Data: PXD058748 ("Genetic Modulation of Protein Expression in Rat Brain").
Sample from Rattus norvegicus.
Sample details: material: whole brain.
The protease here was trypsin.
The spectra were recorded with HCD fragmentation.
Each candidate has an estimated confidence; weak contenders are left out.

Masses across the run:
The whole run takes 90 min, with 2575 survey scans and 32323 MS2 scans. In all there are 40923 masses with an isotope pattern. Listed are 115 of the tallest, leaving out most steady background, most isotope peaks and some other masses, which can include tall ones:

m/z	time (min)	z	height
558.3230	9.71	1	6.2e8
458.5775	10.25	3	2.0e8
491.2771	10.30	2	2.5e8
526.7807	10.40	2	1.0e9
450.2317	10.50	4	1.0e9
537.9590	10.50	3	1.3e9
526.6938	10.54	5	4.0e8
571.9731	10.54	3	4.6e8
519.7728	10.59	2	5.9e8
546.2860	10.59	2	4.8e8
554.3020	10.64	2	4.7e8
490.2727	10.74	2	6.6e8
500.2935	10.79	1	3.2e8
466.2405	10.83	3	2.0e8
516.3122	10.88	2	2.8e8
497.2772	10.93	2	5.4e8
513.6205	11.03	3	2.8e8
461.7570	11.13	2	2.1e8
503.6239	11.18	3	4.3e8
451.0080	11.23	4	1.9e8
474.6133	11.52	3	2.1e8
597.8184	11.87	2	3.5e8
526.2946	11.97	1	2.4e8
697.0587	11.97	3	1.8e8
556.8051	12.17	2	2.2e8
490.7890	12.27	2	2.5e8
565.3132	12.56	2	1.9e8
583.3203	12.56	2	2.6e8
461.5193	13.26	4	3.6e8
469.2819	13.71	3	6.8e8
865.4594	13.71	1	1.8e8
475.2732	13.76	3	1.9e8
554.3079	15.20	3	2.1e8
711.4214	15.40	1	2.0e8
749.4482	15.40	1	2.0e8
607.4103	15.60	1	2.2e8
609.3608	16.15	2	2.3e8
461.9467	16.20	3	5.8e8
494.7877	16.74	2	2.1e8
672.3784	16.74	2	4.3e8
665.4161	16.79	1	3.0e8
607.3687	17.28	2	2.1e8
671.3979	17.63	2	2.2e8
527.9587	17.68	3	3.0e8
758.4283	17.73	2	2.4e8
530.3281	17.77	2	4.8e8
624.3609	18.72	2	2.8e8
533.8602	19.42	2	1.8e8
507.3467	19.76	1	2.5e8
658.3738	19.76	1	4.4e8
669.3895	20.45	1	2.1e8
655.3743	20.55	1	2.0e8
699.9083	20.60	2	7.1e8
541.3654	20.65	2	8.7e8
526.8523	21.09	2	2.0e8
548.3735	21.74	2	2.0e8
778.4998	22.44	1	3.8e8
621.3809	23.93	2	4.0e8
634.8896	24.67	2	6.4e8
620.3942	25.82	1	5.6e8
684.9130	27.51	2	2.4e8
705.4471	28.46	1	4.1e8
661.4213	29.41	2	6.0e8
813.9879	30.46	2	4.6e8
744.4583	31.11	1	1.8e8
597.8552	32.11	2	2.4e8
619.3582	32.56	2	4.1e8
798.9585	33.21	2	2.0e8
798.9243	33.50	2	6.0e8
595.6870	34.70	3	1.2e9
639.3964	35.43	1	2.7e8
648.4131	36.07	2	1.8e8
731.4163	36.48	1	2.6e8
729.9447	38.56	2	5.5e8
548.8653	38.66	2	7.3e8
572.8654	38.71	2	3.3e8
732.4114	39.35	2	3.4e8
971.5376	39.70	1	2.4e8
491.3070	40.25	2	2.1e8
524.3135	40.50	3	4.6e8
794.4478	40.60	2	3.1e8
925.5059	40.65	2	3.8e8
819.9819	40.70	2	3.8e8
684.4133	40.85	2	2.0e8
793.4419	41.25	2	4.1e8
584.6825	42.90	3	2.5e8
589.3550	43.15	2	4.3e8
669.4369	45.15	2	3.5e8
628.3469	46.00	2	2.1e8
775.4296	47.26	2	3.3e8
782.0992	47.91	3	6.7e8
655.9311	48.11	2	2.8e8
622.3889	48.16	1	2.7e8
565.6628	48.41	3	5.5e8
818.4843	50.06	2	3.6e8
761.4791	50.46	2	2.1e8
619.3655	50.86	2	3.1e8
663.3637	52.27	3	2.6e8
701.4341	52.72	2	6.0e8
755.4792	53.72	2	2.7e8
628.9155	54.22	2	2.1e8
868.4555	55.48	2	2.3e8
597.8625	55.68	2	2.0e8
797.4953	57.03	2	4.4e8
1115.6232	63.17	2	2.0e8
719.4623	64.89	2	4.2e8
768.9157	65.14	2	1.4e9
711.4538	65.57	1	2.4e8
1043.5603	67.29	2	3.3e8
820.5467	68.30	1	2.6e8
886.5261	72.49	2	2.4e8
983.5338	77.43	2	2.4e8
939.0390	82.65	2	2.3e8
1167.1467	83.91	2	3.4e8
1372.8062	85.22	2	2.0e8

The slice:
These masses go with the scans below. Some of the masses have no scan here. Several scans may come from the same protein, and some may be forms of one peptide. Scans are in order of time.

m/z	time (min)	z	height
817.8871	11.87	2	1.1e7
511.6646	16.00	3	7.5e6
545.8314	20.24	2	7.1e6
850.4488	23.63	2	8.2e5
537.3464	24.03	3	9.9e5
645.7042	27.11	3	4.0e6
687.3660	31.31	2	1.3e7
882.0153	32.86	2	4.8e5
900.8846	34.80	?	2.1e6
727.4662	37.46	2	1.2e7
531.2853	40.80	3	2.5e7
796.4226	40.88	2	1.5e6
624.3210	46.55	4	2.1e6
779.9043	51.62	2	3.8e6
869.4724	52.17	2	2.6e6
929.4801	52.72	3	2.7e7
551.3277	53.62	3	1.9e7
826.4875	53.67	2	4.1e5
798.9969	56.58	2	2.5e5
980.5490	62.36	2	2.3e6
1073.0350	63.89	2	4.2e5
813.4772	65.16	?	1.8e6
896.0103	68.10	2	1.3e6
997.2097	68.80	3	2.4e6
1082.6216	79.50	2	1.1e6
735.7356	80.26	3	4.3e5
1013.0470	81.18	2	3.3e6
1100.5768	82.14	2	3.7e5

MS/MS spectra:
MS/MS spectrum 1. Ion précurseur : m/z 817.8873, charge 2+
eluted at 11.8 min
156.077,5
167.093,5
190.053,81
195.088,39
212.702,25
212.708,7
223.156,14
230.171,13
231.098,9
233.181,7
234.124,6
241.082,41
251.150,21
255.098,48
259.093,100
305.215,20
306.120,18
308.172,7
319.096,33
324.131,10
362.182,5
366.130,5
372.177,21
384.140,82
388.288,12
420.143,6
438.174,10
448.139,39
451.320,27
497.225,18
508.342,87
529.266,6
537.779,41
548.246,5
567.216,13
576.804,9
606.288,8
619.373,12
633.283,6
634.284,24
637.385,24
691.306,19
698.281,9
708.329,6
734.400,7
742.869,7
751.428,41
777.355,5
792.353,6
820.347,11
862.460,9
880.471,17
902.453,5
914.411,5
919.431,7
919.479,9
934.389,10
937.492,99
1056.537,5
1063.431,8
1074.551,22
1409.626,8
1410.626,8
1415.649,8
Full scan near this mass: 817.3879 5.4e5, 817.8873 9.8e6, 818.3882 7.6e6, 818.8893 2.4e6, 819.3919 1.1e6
Best match: [Acetyl]-M[Oxidation]EELHGENEGK[TMTpro]
Chance of being right: 99%
Protein: Transcription elongation factor A like 3 (Tceal6, M0RBL8)
Fragment annotation:
mz,ion
167.09,int. HG-CO
190.05,b1
195.09,int. HG
223.16,int. LH-CO
231.10,int. EE-CO
241.08,int. EE-H2O
251.15,int. LH
255.10,b2-CH4SO
259.09,int. EE
305.22,intact tag
306.12,int. HGE-H2O
308.17,int. LHG
319.10,b2
324.13,int. HGE
372.18,int. EEL
384.14,b3-CH4SO
420.14,a3
438.17,int. HGEN
448.14,b3
451.32,y1
497.23,b4-CH4SO
508.34,y2
529.27,y7-NH3++
537.78,y7++
619.37,y3-H2O
634.28,b5-CH4SO
637.39,y3
691.31,b6-CH4SO
698.28,b5
734.40,y4-NH3
751.43,y4
820.35,b7-CH4SO
862.46,y5-H2O
880.47,y5
919.48,y6-H2O
934.39,b8-CH4SO
937.49,y6
1056.54,y7-H2O
1063.43,b9-CH4SO
1074.55,y7

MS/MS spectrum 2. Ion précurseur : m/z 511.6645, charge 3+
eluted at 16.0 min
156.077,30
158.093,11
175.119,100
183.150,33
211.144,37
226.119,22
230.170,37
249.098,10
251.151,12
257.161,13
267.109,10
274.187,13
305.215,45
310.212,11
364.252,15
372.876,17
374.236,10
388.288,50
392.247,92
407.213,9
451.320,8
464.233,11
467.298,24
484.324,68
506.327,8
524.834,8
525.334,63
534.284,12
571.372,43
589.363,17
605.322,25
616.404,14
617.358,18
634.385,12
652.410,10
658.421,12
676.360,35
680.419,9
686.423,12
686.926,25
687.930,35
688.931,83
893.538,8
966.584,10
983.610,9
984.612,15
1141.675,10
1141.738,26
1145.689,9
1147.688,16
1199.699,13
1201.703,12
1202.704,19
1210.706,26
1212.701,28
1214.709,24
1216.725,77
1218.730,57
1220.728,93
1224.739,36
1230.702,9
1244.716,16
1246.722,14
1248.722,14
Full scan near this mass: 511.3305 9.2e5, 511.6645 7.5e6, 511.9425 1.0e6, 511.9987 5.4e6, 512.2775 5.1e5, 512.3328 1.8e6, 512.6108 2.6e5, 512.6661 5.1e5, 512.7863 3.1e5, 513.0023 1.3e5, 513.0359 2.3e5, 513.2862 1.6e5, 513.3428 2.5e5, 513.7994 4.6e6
Best match: [TMTpro]-SPQK[TMTpro]PIVR
Chance of being right: 80%
Protein: non-specific serine/threonine protein kinase (Braf, A0ABK0LDY4), if the peptide is right
Fragment annotation:
mz,ion
158.09,y1-NH3
175.12,y1
257.16,y2-NH3
274.19,y2
305.22,intact tag
310.21,int. PIV
364.25,a1
392.25,b1
467.30,y4-NH3
484.32,y4
525.33,b4++
571.37,y7++
589.36,a3
617.36,b3
658.42,int. PQK[TMTpro]
1141.74,y7

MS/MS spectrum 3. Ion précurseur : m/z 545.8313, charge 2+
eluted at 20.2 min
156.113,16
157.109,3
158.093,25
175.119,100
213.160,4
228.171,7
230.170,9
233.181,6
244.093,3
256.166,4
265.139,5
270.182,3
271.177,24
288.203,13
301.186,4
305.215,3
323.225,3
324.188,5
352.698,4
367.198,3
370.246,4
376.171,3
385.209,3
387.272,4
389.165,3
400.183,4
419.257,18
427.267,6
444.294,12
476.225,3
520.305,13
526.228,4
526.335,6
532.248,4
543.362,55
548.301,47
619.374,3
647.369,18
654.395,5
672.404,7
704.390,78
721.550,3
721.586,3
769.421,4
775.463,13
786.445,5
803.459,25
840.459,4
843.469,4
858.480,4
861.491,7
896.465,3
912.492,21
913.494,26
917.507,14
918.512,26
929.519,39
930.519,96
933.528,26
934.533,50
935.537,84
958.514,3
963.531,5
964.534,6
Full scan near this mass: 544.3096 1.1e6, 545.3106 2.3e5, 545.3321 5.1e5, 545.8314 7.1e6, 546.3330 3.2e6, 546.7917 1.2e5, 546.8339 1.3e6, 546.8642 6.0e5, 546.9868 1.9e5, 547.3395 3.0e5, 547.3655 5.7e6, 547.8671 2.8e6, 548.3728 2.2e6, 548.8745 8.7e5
Best match: [TMTpro]-NEVGVLR
Chance of being right: 99%
Protein: non-specific serine/threonine protein kinase (Braf, A0ABK0LDY4)
Fragment annotation:
mz,ion
157.11,y1-H2O
158.09,y1-NH3
175.12,y1
213.16,int. VL
256.17,int. VGV
270.18,int. GVL
271.18,y2-NH3
288.20,y2
305.22,intact tag
370.25,y3-NH3
385.21,int. EVGV
387.27,y3
419.26,b1
427.27,y4-NH3
444.29,y4
520.31,a2
526.34,y5-NH3
543.36,y5
548.30,b2
619.37,a3
647.37,b3
654.40,y6-H2O
672.40,y6
704.39,b4
775.46,a5
803.46,b5

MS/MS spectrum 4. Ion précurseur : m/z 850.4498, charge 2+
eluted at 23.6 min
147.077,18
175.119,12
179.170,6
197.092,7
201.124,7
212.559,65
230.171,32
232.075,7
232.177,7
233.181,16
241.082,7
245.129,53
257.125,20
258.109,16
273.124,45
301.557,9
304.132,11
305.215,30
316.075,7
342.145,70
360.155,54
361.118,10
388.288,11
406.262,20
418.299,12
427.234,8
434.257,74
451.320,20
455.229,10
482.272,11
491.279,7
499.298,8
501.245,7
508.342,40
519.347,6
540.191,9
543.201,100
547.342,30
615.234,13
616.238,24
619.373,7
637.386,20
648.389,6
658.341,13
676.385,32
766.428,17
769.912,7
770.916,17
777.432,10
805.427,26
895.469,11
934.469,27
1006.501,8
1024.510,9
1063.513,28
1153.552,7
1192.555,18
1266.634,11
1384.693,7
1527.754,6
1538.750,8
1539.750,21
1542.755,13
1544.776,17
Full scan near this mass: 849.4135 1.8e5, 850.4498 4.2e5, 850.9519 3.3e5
Best match: [TMTpro]-ELEEEEEGK[TMTpro]
Chance of being right: 99%
Protein: Phosducin-like protein 3 (Pdcl3, Q4KLJ8)
Fragment annotation:
mz,ion
305.22,intact tag
406.26,a1
434.26,b1
451.32,y1
508.34,y2
519.35,a2
547.34,b2
619.37,y3-H2O
637.39,y3
648.39,a3
676.39,b3
766.43,y4
777.43,a4
805.43,b4
895.47,y5
934.47,b5
1006.50,y6-H2O
1024.51,y6
1063.51,b6
1153.55,y7
1192.56,b7
1266.63,y8

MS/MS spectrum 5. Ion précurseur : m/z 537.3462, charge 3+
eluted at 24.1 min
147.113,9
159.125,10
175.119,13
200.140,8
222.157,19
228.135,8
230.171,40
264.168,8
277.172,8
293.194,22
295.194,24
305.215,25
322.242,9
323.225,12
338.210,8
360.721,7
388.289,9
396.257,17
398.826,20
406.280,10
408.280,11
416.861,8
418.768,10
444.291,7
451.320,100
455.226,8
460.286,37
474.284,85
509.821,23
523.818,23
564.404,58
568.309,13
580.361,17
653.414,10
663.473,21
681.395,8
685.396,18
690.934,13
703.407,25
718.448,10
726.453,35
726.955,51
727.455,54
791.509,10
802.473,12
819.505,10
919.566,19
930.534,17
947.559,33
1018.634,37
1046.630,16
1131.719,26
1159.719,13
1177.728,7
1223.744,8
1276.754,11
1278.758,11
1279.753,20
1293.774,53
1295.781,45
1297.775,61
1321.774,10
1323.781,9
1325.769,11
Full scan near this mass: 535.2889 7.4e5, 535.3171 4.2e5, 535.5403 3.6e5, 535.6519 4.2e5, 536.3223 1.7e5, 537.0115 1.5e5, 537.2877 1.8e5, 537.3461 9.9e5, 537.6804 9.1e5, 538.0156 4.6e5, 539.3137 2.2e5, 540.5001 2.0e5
Best match: [TMTpro]-RTGTVQVLK[TMTpro]
Chance of being right: 98%
Protein: Microtubule-actin cross-linking factor 1 (Macf1, D3ZHV2)
Fragment annotation:
mz,ion
305.22,intact tag
360.72,b4++
451.32,y1
474.28,b6++
523.82,b7++
564.40,y2
580.36,b8++
663.47,y3
703.41,b4-NH3
791.51,a5
802.47,b5-NH3
819.51,b5
919.57,a6
930.53,b6-NH3
947.56,b6
1018.63,a7
1046.63,b7
1131.72,a8
1159.72,b8

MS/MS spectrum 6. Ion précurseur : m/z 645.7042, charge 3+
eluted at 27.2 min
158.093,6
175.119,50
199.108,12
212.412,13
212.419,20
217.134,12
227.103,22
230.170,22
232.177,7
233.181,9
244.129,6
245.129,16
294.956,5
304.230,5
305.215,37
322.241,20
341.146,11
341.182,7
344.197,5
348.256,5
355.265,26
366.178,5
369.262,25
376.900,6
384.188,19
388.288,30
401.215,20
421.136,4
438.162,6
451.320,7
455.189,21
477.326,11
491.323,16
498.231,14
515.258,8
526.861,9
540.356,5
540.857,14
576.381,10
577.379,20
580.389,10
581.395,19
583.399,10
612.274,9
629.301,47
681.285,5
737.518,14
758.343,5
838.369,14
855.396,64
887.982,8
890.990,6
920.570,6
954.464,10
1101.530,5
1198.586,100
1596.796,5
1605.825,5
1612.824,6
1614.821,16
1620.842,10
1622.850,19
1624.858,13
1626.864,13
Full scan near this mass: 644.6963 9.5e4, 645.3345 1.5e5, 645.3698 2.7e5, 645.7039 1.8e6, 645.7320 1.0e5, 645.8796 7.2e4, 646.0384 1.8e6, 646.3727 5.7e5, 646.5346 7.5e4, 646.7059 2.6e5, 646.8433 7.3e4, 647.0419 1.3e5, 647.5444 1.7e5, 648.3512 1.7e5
Best match: [TMTpro]-K[TMTpro]PFVPENNPER
Chance of being right: 99%
Protein: Surfeit locus protein 1 (Surf1, Q9QXU2)
Fragment annotation:
mz,ion
158.09,y1-NH3
175.12,y1
199.11,int. PE-CO
217.13,int. PF-CO
227.10,int. PE
245.13,int. PF
305.22,intact tag
341.15,int. PEN
344.20,int. PFV
369.26,b1++
384.19,y3-NH3
401.22,y3
455.19,int. PENN
491.32,b3++
498.23,y4-NH3
515.26,y4
540.86,b4++
612.27,y5-NH3
629.30,y5
681.29,int. PENNPE
737.52,b1
758.34,y6
838.37,y7-NH3
855.40,y7
954.46,y8
1101.53,y9
1198.59,y10

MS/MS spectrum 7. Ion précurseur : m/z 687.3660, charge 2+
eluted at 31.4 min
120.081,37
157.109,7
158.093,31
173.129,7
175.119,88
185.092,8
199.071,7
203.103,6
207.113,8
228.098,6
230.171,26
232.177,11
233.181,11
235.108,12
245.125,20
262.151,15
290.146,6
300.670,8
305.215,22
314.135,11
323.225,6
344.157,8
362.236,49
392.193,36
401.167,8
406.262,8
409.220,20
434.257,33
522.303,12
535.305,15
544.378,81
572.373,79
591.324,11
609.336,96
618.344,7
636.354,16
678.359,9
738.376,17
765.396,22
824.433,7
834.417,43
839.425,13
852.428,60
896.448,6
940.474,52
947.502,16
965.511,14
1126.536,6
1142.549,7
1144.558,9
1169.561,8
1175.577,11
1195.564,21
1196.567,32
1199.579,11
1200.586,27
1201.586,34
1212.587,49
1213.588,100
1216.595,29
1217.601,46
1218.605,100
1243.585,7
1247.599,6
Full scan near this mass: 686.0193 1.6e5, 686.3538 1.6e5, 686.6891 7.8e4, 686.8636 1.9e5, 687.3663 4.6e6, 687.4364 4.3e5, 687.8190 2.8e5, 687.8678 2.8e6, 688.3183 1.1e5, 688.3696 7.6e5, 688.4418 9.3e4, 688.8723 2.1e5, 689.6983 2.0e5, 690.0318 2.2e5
Best match: [TMTpro]-ETTESIFSR
Chance of being right: 99%
Protein: Microtubule-actin cross-linking factor 1 (Macf1, D3ZHV2)
Fragment annotation:
mz,ion
120.08,immonium F
157.11,y1-H2O
158.09,y1-NH3
175.12,y1
185.09,int. TT-H2O
203.10,int. TT
207.11,int. FS-CO
235.11,int. FS
245.13,y2-NH3
262.15,y2
305.22,intact tag
392.19,y3-NH3
406.26,a1
409.22,y3
434.26,b1
522.30,y4
535.31,b2
591.32,y5-H2O
609.34,y5
618.34,b3-H2O
636.35,b3
678.36,parent-H2O++
738.38,y6
765.40,b4
824.43,a5
834.42,b5-H2O
839.43,y7
852.43,b5
940.47,y8
947.50,b6-H2O
965.51,b6

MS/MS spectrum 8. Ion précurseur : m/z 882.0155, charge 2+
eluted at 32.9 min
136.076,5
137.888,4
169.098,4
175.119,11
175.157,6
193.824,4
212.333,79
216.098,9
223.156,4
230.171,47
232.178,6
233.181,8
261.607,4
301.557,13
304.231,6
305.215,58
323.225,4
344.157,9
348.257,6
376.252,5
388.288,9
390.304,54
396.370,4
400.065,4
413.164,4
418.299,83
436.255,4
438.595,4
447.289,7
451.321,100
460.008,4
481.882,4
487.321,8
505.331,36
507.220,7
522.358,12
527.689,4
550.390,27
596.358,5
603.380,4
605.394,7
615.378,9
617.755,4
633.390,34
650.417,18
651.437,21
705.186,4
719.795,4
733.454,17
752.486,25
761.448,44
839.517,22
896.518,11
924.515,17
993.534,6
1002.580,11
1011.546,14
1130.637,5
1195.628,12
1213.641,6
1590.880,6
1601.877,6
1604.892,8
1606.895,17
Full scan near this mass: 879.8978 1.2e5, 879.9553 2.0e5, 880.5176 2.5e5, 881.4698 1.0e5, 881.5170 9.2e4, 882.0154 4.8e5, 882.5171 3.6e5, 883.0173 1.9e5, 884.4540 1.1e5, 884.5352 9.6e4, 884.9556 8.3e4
Best match: [TMTpro]-LSQQYSTTVK[TMTpro]
Chance of being right: 99%
Protein: Microtubule-actin cross-linking factor 1 (Macf1, D3ZHV2)
Fragment annotation:
mz,ion
136.08,immonium Y
216.10,int. SQ
305.22,intact tag
344.16,int. SQQ
390.30,a1
418.30,b1
451.32,y1
487.32,b2-H2O
505.33,b2
507.22,int. SQQY
550.39,y2
605.39,a3
615.38,b3-H2O
633.39,b3
651.44,y3
733.45,a4
752.49,y4
761.45,b4
839.52,y5
896.52,a5
924.52,b5
993.53,b6-H2O
1002.58,y6
1011.55,b6
1130.64,y7
1195.63,b8-H2O
1213.64,b8

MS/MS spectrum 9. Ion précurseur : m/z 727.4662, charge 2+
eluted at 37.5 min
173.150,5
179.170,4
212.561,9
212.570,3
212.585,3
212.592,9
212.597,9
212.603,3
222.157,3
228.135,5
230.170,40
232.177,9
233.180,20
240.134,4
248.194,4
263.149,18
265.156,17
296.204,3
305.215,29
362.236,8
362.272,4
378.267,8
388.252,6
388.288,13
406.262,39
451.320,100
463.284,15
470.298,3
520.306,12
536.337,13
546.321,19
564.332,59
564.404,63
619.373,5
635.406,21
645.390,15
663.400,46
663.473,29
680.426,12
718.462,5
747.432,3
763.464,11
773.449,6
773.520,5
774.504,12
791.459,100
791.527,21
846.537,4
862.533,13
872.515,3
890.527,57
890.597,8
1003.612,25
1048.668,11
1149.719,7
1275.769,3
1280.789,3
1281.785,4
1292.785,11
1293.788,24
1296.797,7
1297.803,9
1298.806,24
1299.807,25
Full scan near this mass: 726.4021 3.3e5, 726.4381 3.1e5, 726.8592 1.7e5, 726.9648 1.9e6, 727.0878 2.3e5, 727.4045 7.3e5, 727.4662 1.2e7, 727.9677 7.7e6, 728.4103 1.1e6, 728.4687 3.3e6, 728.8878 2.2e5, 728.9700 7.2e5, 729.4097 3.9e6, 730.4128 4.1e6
Against scan 5, the neutral mass is about 156.10 Da lighter. Recurring here: that scan's y1, y2 and y3. Moved by the same mass: that scan's b5 to 663.40 (b4 here), b6 to 791.46 (b5 here), b7 to 890.53 (b6 here), b8 to 1003.61 (b7 here).
Best match: [TMTpro]-TGTVQVLK[TMTpro]
Chance of being right: 99%
Protein: Microtubule-actin cross-linking factor 1 (Macf1, D3ZHV2)
Fragment annotation:
mz,ion
228.14,int. VQ
305.22,intact tag
378.27,a1
406.26,b1
451.32,y1
463.28,b2
536.34,a3
546.32,b3-H2O
564.33,b3
564.40,y2
635.41,a4
645.39,b4-H2O
663.40,b4
663.47,y3
718.46,parent-H2O++
763.46,a5
773.45,b5-H2O
773.52,y4-H2O
774.50,y4-NH3
791.46,b5
791.53,y4
862.53,a6
872.52,b6-H2O
890.53,b6
890.60,y5
1003.61,b7
1048.67,y7

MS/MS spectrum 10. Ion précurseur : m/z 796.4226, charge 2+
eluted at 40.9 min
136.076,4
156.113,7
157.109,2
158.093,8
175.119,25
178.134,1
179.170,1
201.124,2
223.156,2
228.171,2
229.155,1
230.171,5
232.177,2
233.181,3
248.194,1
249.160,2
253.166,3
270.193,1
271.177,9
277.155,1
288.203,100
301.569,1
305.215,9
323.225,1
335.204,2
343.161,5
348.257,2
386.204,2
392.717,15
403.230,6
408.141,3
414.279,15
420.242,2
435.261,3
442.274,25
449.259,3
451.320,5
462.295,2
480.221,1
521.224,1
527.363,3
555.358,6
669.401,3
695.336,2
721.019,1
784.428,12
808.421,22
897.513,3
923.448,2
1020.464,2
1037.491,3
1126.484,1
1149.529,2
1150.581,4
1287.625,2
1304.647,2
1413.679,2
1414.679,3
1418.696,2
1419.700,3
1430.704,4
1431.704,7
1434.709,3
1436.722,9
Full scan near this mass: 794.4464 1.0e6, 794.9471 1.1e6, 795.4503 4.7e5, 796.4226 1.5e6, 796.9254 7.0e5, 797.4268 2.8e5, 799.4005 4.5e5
Best match: [TMTpro]-HINDLYEDLR
Chance of being right: 99%
Protein: Microtubule-actin cross-linking factor 1 (Macf1, D3ZHV2)
Fragment annotation:
mz,ion
136.08,immonium Y
157.11,y1-H2O
158.09,y1-NH3
175.12,y1
249.16,int. LY-CO
270.19,y2-H2O
271.18,y2-NH3
277.16,int. LY
288.20,y2
305.22,intact tag
343.16,int. IND
386.20,y3-NH3
403.23,y3
408.14,int. YED
414.28,a1
442.27,b1
449.26,b5++
521.22,int. DLYE
527.36,a2
555.36,b2
669.40,b3
695.34,y5
784.43,b4
808.42,y6
897.51,b5
923.45,y7
1020.46,y8-NH3
1037.49,y8
1150.58,y9
1287.63,b8-NH3
1304.65,b8

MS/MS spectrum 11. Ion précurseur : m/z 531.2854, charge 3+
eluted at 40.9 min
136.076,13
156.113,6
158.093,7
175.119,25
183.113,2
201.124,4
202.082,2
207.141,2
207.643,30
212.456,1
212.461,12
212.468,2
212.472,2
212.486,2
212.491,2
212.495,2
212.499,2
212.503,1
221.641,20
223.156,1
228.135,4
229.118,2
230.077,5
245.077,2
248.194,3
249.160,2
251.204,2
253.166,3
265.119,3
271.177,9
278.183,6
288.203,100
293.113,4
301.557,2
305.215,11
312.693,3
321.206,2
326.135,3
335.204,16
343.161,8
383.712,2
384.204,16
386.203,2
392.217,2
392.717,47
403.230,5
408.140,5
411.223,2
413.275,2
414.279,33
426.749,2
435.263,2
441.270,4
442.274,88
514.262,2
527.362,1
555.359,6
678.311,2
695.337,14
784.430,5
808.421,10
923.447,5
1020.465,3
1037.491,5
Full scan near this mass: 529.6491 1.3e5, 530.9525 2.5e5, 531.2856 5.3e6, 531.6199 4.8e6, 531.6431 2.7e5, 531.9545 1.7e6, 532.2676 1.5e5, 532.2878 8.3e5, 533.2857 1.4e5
The same neutral mass as scan 10, in a different charge state and at about the same time. Recurring here: scan 10's b4, y1, y2, y3, y5, y6, y7 and y8.
Best match: [TMTpro]-HINDLYEDLR
Chance of being right: 99%
Protein: Microtubule-actin cross-linking factor 1 (Macf1, D3ZHV2)
Fragment annotation:
mz,ion
136.08,immonium Y
158.09,y1-NH3
175.12,y1
201.12,int. DL-CO
202.08,int. ND-CO
221.64,b1++
228.14,int. IN
229.12,int. DL
230.08,int. ND
245.08,int. ED
265.12,int. YE-CO
271.18,y2-NH3
278.18,b2++
288.20,y2
293.11,int. YE
305.22,intact tag
335.20,b3++
343.16,int. IND
383.71,b4-H2O++
384.20,b4-NH3++
386.20,y3-NH3
392.72,b4++
403.23,y3
408.14,int. YED
414.28,a1
442.27,b1
514.26,y4-H2O
527.36,a2
555.36,b2
678.31,y5-NH3
695.34,y5
784.43,b4
808.42,y6
923.45,y7
1020.47,y8-NH3
1037.49,y8

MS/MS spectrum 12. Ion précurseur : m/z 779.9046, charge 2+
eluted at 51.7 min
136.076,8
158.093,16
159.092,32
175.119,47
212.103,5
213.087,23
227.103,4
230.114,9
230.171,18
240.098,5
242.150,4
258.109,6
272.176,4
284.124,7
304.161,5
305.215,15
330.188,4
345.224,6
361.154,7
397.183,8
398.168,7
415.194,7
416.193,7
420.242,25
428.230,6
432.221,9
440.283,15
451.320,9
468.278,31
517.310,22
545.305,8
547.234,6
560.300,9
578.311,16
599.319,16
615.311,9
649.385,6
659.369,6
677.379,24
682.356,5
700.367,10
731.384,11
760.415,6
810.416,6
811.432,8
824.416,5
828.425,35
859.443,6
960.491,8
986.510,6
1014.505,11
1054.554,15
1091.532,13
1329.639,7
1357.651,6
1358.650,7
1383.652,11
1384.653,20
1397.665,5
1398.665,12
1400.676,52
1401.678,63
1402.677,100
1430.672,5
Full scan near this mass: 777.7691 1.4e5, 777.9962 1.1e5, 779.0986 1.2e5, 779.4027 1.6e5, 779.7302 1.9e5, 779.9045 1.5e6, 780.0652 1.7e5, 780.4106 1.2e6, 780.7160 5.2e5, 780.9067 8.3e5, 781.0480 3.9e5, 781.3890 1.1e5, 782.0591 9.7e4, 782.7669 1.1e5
Best match: [TMTpro]-YMTQWIQER
Chance of being right: 99%
Protein: Glycerophosphocholine cholinephosphodiesterase ENPP6 (Enpp6, B0BND0)
Fragment annotation:
mz,ion
136.08,immonium Y
158.09,y1-NH3
159.09,immonium W
175.12,y1
304.16,y2
305.22,intact tag
361.15,int. MTQ
415.19,y3-NH3
416.19,int. TQW
428.23,int. QWI
432.22,y3
440.28,a1
468.28,b1
545.31,y4
547.23,int. MTQW
599.32,b2
682.36,b3-H2O
700.37,b3
731.38,y5
810.42,b4-H2O
828.43,b4
859.44,y6
960.49,y7
986.51,a5
1014.51,b5
1091.53,y8

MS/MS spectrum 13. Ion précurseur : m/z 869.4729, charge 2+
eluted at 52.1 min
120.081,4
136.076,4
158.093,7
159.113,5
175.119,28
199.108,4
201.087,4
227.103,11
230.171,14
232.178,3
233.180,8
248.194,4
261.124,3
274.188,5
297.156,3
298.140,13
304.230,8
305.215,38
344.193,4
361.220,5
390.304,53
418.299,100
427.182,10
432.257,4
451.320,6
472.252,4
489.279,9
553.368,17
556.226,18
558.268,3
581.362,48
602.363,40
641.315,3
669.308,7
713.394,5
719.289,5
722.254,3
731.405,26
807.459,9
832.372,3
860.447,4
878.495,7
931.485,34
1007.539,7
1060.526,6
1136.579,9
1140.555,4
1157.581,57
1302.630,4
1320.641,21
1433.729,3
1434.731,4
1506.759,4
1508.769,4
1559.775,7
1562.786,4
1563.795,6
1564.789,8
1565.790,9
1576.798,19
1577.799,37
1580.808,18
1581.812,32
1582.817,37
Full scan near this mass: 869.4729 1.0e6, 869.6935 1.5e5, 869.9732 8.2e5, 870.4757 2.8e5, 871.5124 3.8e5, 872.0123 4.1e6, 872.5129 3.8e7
Best match: [TMTpro]-LYPEAEEIGASVR
Chance of being right: 99%
Protein: RUN and FYVE domain containing 2 (Rufy2, A0A0G2K4D6)
Fragment annotation:
mz,ion
136.08,immonium Y
158.09,y1-NH3
175.12,y1
199.11,int. PE-CO
201.09,int. EA
227.10,int. PE
261.12,int. YP
274.19,y2
298.14,int. PEA
305.22,intact tag
344.19,y3-NH3
361.22,y3
390.30,a1
418.30,b1
427.18,int. PEAE
432.26,y4
472.25,y5-NH3
489.28,y5
553.37,a2
556.23,int. PEAEE
581.36,b2
602.36,y6
669.31,int. PEAEEI
713.39,y7-H2O
731.41,y7
807.46,b4
860.45,y8
878.50,b5
931.49,y9
1007.54,b6
1060.53,y10
1136.58,b7
1140.56,y11-NH3
1157.58,y11
1302.63,y12-H2O
1320.64,y12

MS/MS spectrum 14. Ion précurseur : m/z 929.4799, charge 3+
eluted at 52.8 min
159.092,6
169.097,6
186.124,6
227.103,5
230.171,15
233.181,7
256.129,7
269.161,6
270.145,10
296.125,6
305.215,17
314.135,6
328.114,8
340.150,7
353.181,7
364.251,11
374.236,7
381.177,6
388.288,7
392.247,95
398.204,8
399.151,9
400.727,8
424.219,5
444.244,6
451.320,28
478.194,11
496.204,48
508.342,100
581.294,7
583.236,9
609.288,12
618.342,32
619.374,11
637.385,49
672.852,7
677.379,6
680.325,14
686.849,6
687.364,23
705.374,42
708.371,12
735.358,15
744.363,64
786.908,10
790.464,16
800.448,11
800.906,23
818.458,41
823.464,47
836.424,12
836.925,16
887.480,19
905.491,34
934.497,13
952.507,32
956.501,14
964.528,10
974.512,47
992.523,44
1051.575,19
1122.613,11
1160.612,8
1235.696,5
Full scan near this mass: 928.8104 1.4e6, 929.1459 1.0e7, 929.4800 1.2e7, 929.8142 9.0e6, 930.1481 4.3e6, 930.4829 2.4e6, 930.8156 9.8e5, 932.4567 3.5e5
Best match: [TMTpro]-SPESLSSPAM[Oxidation]EDLAVEWEGK[TMTpro]
Chance of being right: 90%
Protein: Microtubule-associated protein 1A (Map1a, P34926)
Fragment annotation:
mz,ion
159.09,immonium W
169.10,int. PA
227.10,int. PE
256.13,int. SPA
296.13,int. PES-H2O
305.22,intact tag
314.14,int. PES
364.25,a1
392.25,b1
451.32,y1
508.34,y2
618.34,b3
619.37,y3-H2O
637.39,y3
677.38,a4
687.36,b4-H2O
705.37,b4
790.46,a5
800.45,b5-H2O
818.46,b5
823.46,y4
887.48,b6-H2O
905.49,b6
934.50,y5-H2O
952.51,y5
964.53,a7
974.51,b7-H2O
992.52,b7
1051.58,y6
1122.61,y7
1160.61,b9
1235.70,y8

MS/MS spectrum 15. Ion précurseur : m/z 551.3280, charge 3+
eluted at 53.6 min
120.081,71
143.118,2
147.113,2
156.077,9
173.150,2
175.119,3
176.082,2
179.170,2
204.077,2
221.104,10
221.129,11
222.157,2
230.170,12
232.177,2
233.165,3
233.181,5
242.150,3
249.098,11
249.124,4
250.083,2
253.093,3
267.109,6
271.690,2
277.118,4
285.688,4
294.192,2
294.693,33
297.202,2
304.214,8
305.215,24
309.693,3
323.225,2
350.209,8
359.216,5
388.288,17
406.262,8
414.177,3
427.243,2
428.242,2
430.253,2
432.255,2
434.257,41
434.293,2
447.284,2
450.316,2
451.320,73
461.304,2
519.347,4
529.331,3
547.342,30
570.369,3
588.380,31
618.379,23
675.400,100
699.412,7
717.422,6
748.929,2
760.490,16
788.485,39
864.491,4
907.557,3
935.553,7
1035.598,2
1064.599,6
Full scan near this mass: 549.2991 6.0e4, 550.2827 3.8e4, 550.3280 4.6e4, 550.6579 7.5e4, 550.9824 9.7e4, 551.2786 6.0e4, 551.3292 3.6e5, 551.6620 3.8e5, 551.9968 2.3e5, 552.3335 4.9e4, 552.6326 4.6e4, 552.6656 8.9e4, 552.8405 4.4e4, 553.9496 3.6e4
Best match: [TMTpro]-ELAGLFEHK[TMTpro]
Chance of being right: 99%
Protein: Ankyrin-3 (Ank3, O70511)
Fragment annotation:
mz,ion
120.08,immonium F
242.15,int. LAG
249.10,int. EH-H2O
249.12,int. FE-CO
267.11,int. EH
277.12,int. FE
294.69,y2++
305.22,intact tag
350.21,y3-H2O++
359.22,y3++
406.26,a1
414.18,int. FEH
434.26,b1
434.29,y1-NH3
451.32,y1
519.35,a2
529.33,b2-H2O
547.34,b2
570.37,y2-H2O
588.38,y2
618.38,b3
675.40,b4
699.41,y3-H2O
717.42,y3
760.49,a5
788.49,b5
864.49,y4
907.56,a6
935.55,b6
1064.60,b7

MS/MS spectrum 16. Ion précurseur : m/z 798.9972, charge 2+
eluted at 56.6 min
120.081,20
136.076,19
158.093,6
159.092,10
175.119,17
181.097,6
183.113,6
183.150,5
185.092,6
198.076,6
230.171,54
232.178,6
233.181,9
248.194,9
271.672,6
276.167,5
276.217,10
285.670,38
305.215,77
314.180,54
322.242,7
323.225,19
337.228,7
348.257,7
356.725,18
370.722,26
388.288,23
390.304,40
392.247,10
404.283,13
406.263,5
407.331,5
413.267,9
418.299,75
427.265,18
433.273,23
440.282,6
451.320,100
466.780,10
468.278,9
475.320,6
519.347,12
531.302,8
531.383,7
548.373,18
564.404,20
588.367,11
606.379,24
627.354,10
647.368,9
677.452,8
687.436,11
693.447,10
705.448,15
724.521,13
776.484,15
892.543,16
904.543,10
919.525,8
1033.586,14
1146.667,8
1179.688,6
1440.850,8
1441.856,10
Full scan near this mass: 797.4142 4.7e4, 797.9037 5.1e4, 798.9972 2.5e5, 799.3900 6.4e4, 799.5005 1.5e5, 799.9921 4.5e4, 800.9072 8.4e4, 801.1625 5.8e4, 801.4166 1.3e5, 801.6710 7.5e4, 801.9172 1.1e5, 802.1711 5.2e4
Best match: [TMTpro]-LTSVAQELK[TMTpro]
Chance of being right: 95%
Protein: Bicaudal D homolog 2 (Drosophila) (Bicd2, Q496Z1)
Fragment annotation:
mz,ion
305.22,intact tag
390.30,a1
418.30,b1
451.32,y1
519.35,b2
564.40,y2
588.37,b3-H2O
606.38,b3
677.45,a4
687.44,b4-H2O
693.45,y3
705.45,b4
776.48,b5
892.54,y5
904.54,b6
1033.59,b7
1146.67,b8
1179.69,y8

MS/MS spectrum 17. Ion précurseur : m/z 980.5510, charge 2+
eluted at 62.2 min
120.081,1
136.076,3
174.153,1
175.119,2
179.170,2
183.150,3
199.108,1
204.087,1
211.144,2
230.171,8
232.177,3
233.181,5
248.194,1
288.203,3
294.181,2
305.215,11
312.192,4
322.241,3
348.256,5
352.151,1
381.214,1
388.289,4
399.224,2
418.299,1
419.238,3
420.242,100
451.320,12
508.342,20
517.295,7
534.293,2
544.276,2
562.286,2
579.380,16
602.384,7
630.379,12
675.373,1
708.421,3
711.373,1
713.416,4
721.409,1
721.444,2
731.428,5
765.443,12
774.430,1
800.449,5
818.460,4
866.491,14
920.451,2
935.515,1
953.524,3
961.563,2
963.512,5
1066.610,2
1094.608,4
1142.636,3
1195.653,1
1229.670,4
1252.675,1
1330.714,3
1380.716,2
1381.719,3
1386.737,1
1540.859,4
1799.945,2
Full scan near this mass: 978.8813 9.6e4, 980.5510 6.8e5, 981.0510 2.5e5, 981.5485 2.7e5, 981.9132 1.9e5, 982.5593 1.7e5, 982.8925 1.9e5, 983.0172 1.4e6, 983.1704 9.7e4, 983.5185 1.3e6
Best match: [TMTpro]-DPITSYLTGEAGK[TMTpro]
Chance of being right: 99%
Protein: Ankyrin-3 (Ank3, O70511)
Fragment annotation:
mz,ion
136.08,immonium Y
183.15,int. PI-CO
211.14,int. PI
294.18,int. PIT-H2O
305.22,intact tag
312.19,int. PIT
352.15,int. TSY
399.22,int. PITS
420.24,b1
451.32,y1
508.34,y2
517.30,b2
562.29,int. PITSY
579.38,y3
602.38,a3
630.38,b3
675.37,int. PITSYL
708.42,y4
713.42,b4-H2O
731.43,b4
765.44,y5
800.45,b5-H2O
818.46,b5
866.49,y6
961.56,y7-H2O
963.51,b6-H2O
1066.61,a7
1094.61,b7
1142.64,y8
1195.65,b8
1229.67,y9
1252.68,b9
1330.71,y10
1381.72,b10
1540.86,y12

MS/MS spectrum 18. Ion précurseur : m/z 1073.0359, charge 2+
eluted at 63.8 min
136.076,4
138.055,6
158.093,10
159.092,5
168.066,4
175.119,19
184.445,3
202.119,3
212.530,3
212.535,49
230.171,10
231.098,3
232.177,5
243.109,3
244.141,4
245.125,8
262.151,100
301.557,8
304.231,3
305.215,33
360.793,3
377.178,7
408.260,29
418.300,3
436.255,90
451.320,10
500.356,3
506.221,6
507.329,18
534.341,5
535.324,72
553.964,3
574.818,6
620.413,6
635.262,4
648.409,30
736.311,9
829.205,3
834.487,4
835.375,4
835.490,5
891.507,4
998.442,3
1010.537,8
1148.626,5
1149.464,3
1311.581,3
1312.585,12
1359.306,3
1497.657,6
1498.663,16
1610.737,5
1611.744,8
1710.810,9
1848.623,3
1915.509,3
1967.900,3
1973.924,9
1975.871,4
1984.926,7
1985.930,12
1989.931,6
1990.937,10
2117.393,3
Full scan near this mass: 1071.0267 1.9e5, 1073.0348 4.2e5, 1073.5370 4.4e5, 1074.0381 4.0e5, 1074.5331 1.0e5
Best match: [TMTpro]-MVIWGANAYVTEEDSR
Chance of being right: 99%
Protein: Biphenyl hydrolase like (Bphl, F7FBS0)
Fragment annotation:
mz,ion
136.08,immonium Y
158.09,y1-NH3
159.09,immonium W
175.12,y1
231.10,int. TE
243.11,int. GAN
244.14,y2-H2O
245.13,y2-NH3
262.15,y2
305.22,intact tag
377.18,y3
408.26,a1
436.26,b1
506.22,y4
507.33,a2
535.32,b2
620.41,a3
635.26,y5
648.41,b3
736.31,y6
834.49,b4
835.38,y7
891.51,b5
998.44,y8
1311.58,y12
1497.66,y13
1610.74,y14
1611.74,y14 M+1

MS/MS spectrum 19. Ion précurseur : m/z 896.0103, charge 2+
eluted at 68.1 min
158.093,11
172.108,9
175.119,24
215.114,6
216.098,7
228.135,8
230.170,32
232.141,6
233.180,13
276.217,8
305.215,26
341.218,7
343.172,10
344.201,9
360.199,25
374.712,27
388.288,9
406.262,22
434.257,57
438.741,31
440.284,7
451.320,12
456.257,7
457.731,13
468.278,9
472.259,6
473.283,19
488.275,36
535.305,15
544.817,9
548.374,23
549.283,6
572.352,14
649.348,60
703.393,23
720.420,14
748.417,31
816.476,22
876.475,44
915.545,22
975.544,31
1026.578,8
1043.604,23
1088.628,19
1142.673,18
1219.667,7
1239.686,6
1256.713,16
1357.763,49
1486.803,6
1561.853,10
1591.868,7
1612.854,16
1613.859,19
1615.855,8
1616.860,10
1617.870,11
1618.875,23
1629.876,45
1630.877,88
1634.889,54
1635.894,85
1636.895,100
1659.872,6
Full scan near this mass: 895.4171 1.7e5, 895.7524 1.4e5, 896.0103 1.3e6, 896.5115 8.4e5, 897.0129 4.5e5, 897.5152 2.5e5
Best match: [TMTpro]-ETNVQVLMVLGAGR
Chance of being right: 99%
Protein: Protein arginine N-methyltransferase 5 (Prmt5, A6KGU5)
Fragment annotation:
mz,ion
158.09,y1-NH3
175.12,y1
215.11,y2-NH3
216.10,int. TN
228.14,int. VQ
232.14,y2
305.22,intact tag
341.22,int. QVL
343.17,y4-NH3
344.20,int. VLM
360.20,y4
406.26,a1
434.26,b1
440.28,int. VQVL
456.26,y5-NH3
472.26,int. QVLM
473.28,y5
535.31,b2
572.35,y6
649.35,b3
703.39,y7
720.42,a4
748.42,b4
816.48,y8
876.48,b5
915.55,y9
975.54,b6
1026.58,y10-NH3
1043.60,y10
1088.63,b7
1142.67,y11
1219.67,b8
1239.69,y12-NH3
1256.71,y12
1357.76,y13

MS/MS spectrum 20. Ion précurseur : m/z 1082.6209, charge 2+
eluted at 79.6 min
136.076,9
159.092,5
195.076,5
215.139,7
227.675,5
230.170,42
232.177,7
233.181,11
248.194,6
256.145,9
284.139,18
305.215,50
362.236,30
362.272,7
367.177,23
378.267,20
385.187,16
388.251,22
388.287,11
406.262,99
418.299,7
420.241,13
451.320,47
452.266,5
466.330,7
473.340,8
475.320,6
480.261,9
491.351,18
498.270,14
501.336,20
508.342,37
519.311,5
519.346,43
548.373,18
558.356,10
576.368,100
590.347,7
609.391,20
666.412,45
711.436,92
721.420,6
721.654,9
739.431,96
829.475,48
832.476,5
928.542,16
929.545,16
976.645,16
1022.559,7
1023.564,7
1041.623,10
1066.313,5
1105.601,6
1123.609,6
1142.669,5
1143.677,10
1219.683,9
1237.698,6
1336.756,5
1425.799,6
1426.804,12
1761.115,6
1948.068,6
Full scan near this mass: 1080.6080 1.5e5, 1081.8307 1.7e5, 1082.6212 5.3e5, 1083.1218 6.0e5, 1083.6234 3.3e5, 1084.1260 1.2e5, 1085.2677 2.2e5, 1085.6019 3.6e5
Best match: [TMTpro]-TIGYPWTLVYGTGK[TMTpro]
Chance of being right: 99%
Protein: Oxidation resistance protein 1 (Oxr1, A0A8I6A1T7)
Fragment annotation:
mz,ion
136.08,immonium Y
159.09,immonium W
215.14,int. TL
256.15,int. PW-CO
284.14,int. PW
305.22,intact tag
367.18,int. PWT-H2O
378.27,a1
385.19,int. PWT
406.26,b1
451.32,y1
491.35,a2
498.27,int. PWTL
501.34,b2-H2O
508.34,y2
519.35,b2
548.37,a3
558.36,b3-H2O
576.37,b3
609.39,y3
666.41,y4
711.44,a4
721.42,b4-H2O
739.43,b4
829.48,y5
928.54,y6
929.55,y6 M+1
1022.56,b6
1023.56,b6 M+1
1041.62,y7
1105.60,b7-H2O
1123.61,b7
1142.67,y8
1425.80,y10

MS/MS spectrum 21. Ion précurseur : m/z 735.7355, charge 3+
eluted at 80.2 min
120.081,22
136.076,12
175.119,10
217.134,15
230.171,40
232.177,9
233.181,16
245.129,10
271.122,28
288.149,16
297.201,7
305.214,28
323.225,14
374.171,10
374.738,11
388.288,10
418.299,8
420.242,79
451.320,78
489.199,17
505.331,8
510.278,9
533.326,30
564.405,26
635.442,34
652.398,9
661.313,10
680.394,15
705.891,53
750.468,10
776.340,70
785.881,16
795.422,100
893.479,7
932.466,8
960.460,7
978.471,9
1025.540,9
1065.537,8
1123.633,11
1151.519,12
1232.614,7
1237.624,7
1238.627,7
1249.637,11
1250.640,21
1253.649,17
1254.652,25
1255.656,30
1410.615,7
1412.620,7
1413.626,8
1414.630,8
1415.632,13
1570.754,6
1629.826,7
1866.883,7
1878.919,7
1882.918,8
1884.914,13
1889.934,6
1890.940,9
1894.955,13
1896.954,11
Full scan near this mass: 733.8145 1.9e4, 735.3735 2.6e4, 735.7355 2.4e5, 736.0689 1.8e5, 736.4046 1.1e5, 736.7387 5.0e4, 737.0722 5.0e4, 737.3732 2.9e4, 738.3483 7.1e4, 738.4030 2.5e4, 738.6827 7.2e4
Best match: [TMTpro]-DLFDMRPFEDALK[TMTpro]
Chance of being right: 99%
Protein: SHC-transforming protein 2 (Shc2, O70142)
Fragment annotation:
mz,ion
120.08,immonium F
217.13,int. PF-CO
245.13,int. PF
288.15,int. MR
305.21,intact tag
374.17,int. PFE
420.24,b1
451.32,y1
489.20,int. PFED
505.33,a2
533.33,b2
564.41,y2
635.44,y3
652.40,a3
680.39,b3
705.89,y9++
750.47,y4
785.88,b10++
795.42,b4
893.48,y12++
1065.54,b6-NH3
1123.63,y7
1570.75,b10

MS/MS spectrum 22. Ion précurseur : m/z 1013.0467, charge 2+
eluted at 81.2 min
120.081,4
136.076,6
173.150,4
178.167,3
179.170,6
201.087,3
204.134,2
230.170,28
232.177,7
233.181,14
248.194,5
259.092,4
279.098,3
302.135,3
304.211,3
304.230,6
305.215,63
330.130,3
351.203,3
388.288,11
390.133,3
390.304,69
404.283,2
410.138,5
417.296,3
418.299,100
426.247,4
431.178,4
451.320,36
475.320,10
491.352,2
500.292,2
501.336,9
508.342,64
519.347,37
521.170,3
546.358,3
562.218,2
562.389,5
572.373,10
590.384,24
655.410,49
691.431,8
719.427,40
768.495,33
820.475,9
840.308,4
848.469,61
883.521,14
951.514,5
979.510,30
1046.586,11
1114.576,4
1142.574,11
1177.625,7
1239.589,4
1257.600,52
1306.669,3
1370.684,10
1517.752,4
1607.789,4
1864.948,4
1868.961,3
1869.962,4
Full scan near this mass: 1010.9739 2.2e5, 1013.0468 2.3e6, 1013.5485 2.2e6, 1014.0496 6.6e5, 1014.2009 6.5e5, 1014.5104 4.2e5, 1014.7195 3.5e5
Best match: [TMTpro]-ITAEEMYDIFGK[TMTpro]
Chance of being right: 99%
Protein: Splicing factor 3B, subunit 6 (Sf3b6, M0R835)
Fragment annotation:
mz,ion
120.08,immonium F
136.08,immonium Y
201.09,int. AE
259.09,int. EE
279.10,int. YD
302.14,int. TAE
305.22,intact tag
330.13,int. AEE
390.13,int. EEM
390.30,a1
410.14,int. MYD
418.30,b1
431.18,int. TAEE
451.32,y1
491.35,a2
501.34,b2-H2O
508.34,y2
519.35,b2
562.39,a3
572.37,b3-H2O
590.38,b3
655.41,y3
691.43,a4
719.43,b4
768.50,y4
820.48,a5
848.47,b5
883.52,y5
951.51,a6
979.51,b6
1046.59,y6
1114.58,a7
1142.57,b7
1177.63,y7
1239.59,b8-H2O
1257.60,b8
1306.67,y8
1370.68,b9
1517.75,b10
1607.79,y11

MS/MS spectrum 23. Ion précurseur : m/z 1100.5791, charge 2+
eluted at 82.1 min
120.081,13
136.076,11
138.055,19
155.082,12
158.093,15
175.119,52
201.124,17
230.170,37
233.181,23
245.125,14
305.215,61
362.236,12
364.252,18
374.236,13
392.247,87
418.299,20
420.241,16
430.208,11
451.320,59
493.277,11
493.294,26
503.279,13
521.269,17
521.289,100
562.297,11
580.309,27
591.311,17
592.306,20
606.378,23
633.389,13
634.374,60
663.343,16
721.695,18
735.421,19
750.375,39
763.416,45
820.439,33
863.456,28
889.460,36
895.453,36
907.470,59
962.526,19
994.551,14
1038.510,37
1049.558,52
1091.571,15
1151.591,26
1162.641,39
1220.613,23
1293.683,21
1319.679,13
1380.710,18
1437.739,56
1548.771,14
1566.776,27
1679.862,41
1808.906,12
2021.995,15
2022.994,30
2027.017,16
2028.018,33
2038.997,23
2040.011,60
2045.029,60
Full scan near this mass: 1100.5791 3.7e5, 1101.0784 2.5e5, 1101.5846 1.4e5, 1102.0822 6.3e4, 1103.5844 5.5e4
Best match: [TMTpro]-SELEGSMLSVLSAASTASR
Chance of being right: 99%
Protein: Adaptor related protein complex 5 subunit zeta 1 (AABR07035428.2, A0ABK0LWU2)
Fragment annotation:
mz,ion
158.09,y1-NH3
175.12,y1
201.12,int. LS
245.13,y2-NH3
305.22,intact tag
364.25,a1
392.25,b1
493.29,a2
503.28,b2-H2O
521.27,y5
521.29,b2
592.31,y6
606.38,a3
634.37,b3
663.34,y7
735.42,a4
750.38,y8
763.42,b4
820.44,b5
863.46,y9
889.46,b6-H2O
907.47,b6
962.53,y10
1038.51,b7
1049.56,y11
1091.57,parent-H2O++
1151.59,b8
1162.64,y12
1220.61,b9-H2O
1293.68,y13
1319.68,b10-H2O
1380.71,y14
1437.74,y15
1548.77,y16-H2O
1566.78,y16
1808.91,y18

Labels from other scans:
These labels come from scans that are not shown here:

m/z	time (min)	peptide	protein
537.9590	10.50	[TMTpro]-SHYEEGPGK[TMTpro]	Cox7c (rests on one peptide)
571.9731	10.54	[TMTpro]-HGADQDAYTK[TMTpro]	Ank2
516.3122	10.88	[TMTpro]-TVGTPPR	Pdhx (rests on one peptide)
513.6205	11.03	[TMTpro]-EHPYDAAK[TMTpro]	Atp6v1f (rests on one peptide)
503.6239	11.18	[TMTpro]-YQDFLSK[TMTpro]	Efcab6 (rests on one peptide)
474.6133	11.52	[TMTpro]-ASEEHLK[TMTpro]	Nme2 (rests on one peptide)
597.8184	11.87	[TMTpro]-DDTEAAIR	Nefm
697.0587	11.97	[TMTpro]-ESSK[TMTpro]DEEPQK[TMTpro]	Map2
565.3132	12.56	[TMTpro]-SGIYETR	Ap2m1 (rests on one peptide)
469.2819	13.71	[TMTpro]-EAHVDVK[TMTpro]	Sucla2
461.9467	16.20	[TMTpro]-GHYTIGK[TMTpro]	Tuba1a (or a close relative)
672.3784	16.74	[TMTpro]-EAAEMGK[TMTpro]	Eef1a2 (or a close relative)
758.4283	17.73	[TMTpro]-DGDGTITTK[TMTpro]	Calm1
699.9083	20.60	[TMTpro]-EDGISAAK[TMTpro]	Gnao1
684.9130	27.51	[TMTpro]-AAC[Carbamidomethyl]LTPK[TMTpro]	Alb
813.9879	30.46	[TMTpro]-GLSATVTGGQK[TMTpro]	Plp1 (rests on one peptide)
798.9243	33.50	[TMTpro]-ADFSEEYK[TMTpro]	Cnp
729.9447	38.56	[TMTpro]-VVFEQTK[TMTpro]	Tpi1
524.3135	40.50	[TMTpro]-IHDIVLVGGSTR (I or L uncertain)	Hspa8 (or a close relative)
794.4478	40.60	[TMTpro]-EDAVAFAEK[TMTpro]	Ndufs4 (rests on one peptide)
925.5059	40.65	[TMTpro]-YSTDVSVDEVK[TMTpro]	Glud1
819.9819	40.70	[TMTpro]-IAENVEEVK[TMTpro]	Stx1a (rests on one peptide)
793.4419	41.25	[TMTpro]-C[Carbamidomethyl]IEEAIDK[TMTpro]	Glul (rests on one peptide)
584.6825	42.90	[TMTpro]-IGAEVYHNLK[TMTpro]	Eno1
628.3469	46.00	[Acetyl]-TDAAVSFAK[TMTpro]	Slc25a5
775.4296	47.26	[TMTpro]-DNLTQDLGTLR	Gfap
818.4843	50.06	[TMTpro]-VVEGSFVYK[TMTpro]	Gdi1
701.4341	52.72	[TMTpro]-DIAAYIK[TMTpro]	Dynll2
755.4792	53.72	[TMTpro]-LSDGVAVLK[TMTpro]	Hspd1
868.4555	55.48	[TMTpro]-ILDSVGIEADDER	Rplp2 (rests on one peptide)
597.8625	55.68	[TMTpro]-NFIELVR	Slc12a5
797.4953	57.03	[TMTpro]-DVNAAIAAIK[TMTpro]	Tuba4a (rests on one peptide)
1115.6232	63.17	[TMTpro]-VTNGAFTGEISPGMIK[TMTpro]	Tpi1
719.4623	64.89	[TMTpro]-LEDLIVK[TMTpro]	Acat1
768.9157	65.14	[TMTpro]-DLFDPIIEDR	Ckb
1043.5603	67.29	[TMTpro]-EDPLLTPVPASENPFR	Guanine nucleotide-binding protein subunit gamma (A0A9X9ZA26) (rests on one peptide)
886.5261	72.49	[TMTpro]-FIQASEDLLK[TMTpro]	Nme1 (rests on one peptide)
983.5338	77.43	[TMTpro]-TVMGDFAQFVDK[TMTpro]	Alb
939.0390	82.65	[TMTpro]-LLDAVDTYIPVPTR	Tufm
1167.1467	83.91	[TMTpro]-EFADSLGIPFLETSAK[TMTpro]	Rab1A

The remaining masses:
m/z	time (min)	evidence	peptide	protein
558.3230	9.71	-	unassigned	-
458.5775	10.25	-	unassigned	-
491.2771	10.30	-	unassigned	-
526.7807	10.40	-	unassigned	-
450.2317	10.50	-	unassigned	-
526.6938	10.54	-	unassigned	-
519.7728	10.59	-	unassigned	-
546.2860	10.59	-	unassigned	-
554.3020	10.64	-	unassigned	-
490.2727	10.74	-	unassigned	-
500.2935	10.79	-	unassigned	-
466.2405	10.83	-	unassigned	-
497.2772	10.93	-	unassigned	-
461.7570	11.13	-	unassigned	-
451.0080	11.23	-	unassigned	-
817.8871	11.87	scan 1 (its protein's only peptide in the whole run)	[Acetyl]-M[Oxidation]EELHGENEGK[TMTpro]	Tceal6 (rests on one peptide)
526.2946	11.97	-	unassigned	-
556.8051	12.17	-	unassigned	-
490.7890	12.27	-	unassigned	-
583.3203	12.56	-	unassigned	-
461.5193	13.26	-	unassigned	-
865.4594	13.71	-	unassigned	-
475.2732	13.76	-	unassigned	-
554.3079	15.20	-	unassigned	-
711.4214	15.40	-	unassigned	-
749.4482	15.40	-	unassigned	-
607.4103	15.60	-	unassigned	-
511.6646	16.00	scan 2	[TMTpro]-SPQK[TMTpro]PIVR (uncertain)	Braf, if the peptide is right
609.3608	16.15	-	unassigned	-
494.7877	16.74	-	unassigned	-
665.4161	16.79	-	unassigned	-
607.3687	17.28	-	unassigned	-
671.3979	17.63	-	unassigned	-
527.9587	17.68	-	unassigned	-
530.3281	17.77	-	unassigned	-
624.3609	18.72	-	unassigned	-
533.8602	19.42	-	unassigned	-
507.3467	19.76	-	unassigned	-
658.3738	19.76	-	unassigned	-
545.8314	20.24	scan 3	[TMTpro]-NEVGVLR	Braf
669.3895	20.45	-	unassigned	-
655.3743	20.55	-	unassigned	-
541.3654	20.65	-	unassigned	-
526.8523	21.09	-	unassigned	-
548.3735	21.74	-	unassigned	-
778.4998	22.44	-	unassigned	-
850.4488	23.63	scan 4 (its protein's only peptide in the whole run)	[TMTpro]-ELEEEEEGK[TMTpro]	Pdcl3 (rests on one peptide)
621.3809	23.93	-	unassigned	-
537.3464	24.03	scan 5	[TMTpro]-RTGTVQVLK[TMTpro]	Macf1
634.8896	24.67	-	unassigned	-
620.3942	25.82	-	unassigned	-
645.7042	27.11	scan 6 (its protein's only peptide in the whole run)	[TMTpro]-K[TMTpro]PFVPENNPER	Surf1 (rests on one peptide)
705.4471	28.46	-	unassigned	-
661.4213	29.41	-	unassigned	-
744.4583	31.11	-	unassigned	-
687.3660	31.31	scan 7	[TMTpro]-ETTESIFSR	Macf1
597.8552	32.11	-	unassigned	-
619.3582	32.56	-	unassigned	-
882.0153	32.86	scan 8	[TMTpro]-LSQQYSTTVK[TMTpro]	Macf1
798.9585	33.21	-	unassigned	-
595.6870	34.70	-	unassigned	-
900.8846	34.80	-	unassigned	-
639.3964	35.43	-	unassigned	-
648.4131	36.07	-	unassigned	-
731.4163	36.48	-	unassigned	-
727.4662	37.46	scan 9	[TMTpro]-TGTVQVLK[TMTpro]	Macf1
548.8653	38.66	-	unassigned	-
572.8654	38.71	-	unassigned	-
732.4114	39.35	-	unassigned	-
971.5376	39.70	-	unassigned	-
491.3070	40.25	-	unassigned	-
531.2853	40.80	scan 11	[TMTpro]-HINDLYEDLR	Macf1
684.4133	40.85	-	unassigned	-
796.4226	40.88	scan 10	[TMTpro]-HINDLYEDLR	Macf1
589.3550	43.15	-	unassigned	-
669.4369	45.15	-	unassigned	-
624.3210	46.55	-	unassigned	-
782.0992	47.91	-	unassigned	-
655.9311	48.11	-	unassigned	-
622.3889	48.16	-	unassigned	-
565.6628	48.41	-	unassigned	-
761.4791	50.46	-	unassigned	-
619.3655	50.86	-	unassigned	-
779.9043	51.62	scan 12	[TMTpro]-YMTQWIQER	Enpp6
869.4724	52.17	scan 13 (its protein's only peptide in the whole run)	[TMTpro]-LYPEAEEIGASVR	Rufy2 (rests on one peptide)
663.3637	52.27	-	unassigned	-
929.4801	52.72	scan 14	[TMTpro]-SPESLSSPAM[Oxidation]EDLAVEWEGK[TMTpro]	Map1a
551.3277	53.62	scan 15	[TMTpro]-ELAGLFEHK[TMTpro]	Ank3
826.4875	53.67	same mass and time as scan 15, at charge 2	[TMTpro]-ELAGLFEHK[TMTpro]	Ank3
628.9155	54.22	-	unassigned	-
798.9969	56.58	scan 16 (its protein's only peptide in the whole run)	[TMTpro]-LTSVAQELK[TMTpro]	Bicd2 (rests on one peptide)
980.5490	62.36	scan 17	[TMTpro]-DPITSYLTGEAGK[TMTpro]	Ank3
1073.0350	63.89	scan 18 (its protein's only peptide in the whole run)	[TMTpro]-MVIWGANAYVTEEDSR	Bphl (rests on one peptide)
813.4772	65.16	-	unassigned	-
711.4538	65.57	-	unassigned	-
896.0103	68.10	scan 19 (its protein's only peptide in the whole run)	[TMTpro]-ETNVQVLMVLGAGR	Prmt5 (rests on one peptide)
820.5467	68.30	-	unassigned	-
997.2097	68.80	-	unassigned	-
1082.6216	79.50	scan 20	[TMTpro]-TIGYPWTLVYGTGK[TMTpro]	Oxr1
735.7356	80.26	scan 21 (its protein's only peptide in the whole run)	[TMTpro]-DLFDMRPFEDALK[TMTpro]	Shc2 (rests on one peptide)
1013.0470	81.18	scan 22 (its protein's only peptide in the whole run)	[TMTpro]-ITAEEMYDIFGK[TMTpro]	Sf3b6 (rests on one peptide)
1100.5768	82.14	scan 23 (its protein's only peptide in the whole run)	[TMTpro]-SELEGSMLSVLSAASTASR	Adaptor related protein complex 5 subunit zeta 1 (A0ABK0LWU2) (rests on one peptide)
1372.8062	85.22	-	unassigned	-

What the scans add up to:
- Scans 5, 7, 8, 9, 10 and 11: 5 peptides of Microtubule-actin cross-linking factor 1 (Macf1, D3ZHV2). These scans cover residues 98-107, 1339-1348, 2017-2025 and 4756-4764 of its 5430 residues.
- Scans 15 and 17: 2 peptides of Ankyrin-3 (Ank3, O70511). These scans cover residues 2280-2288 and 2481-2493 of its 2622 residues.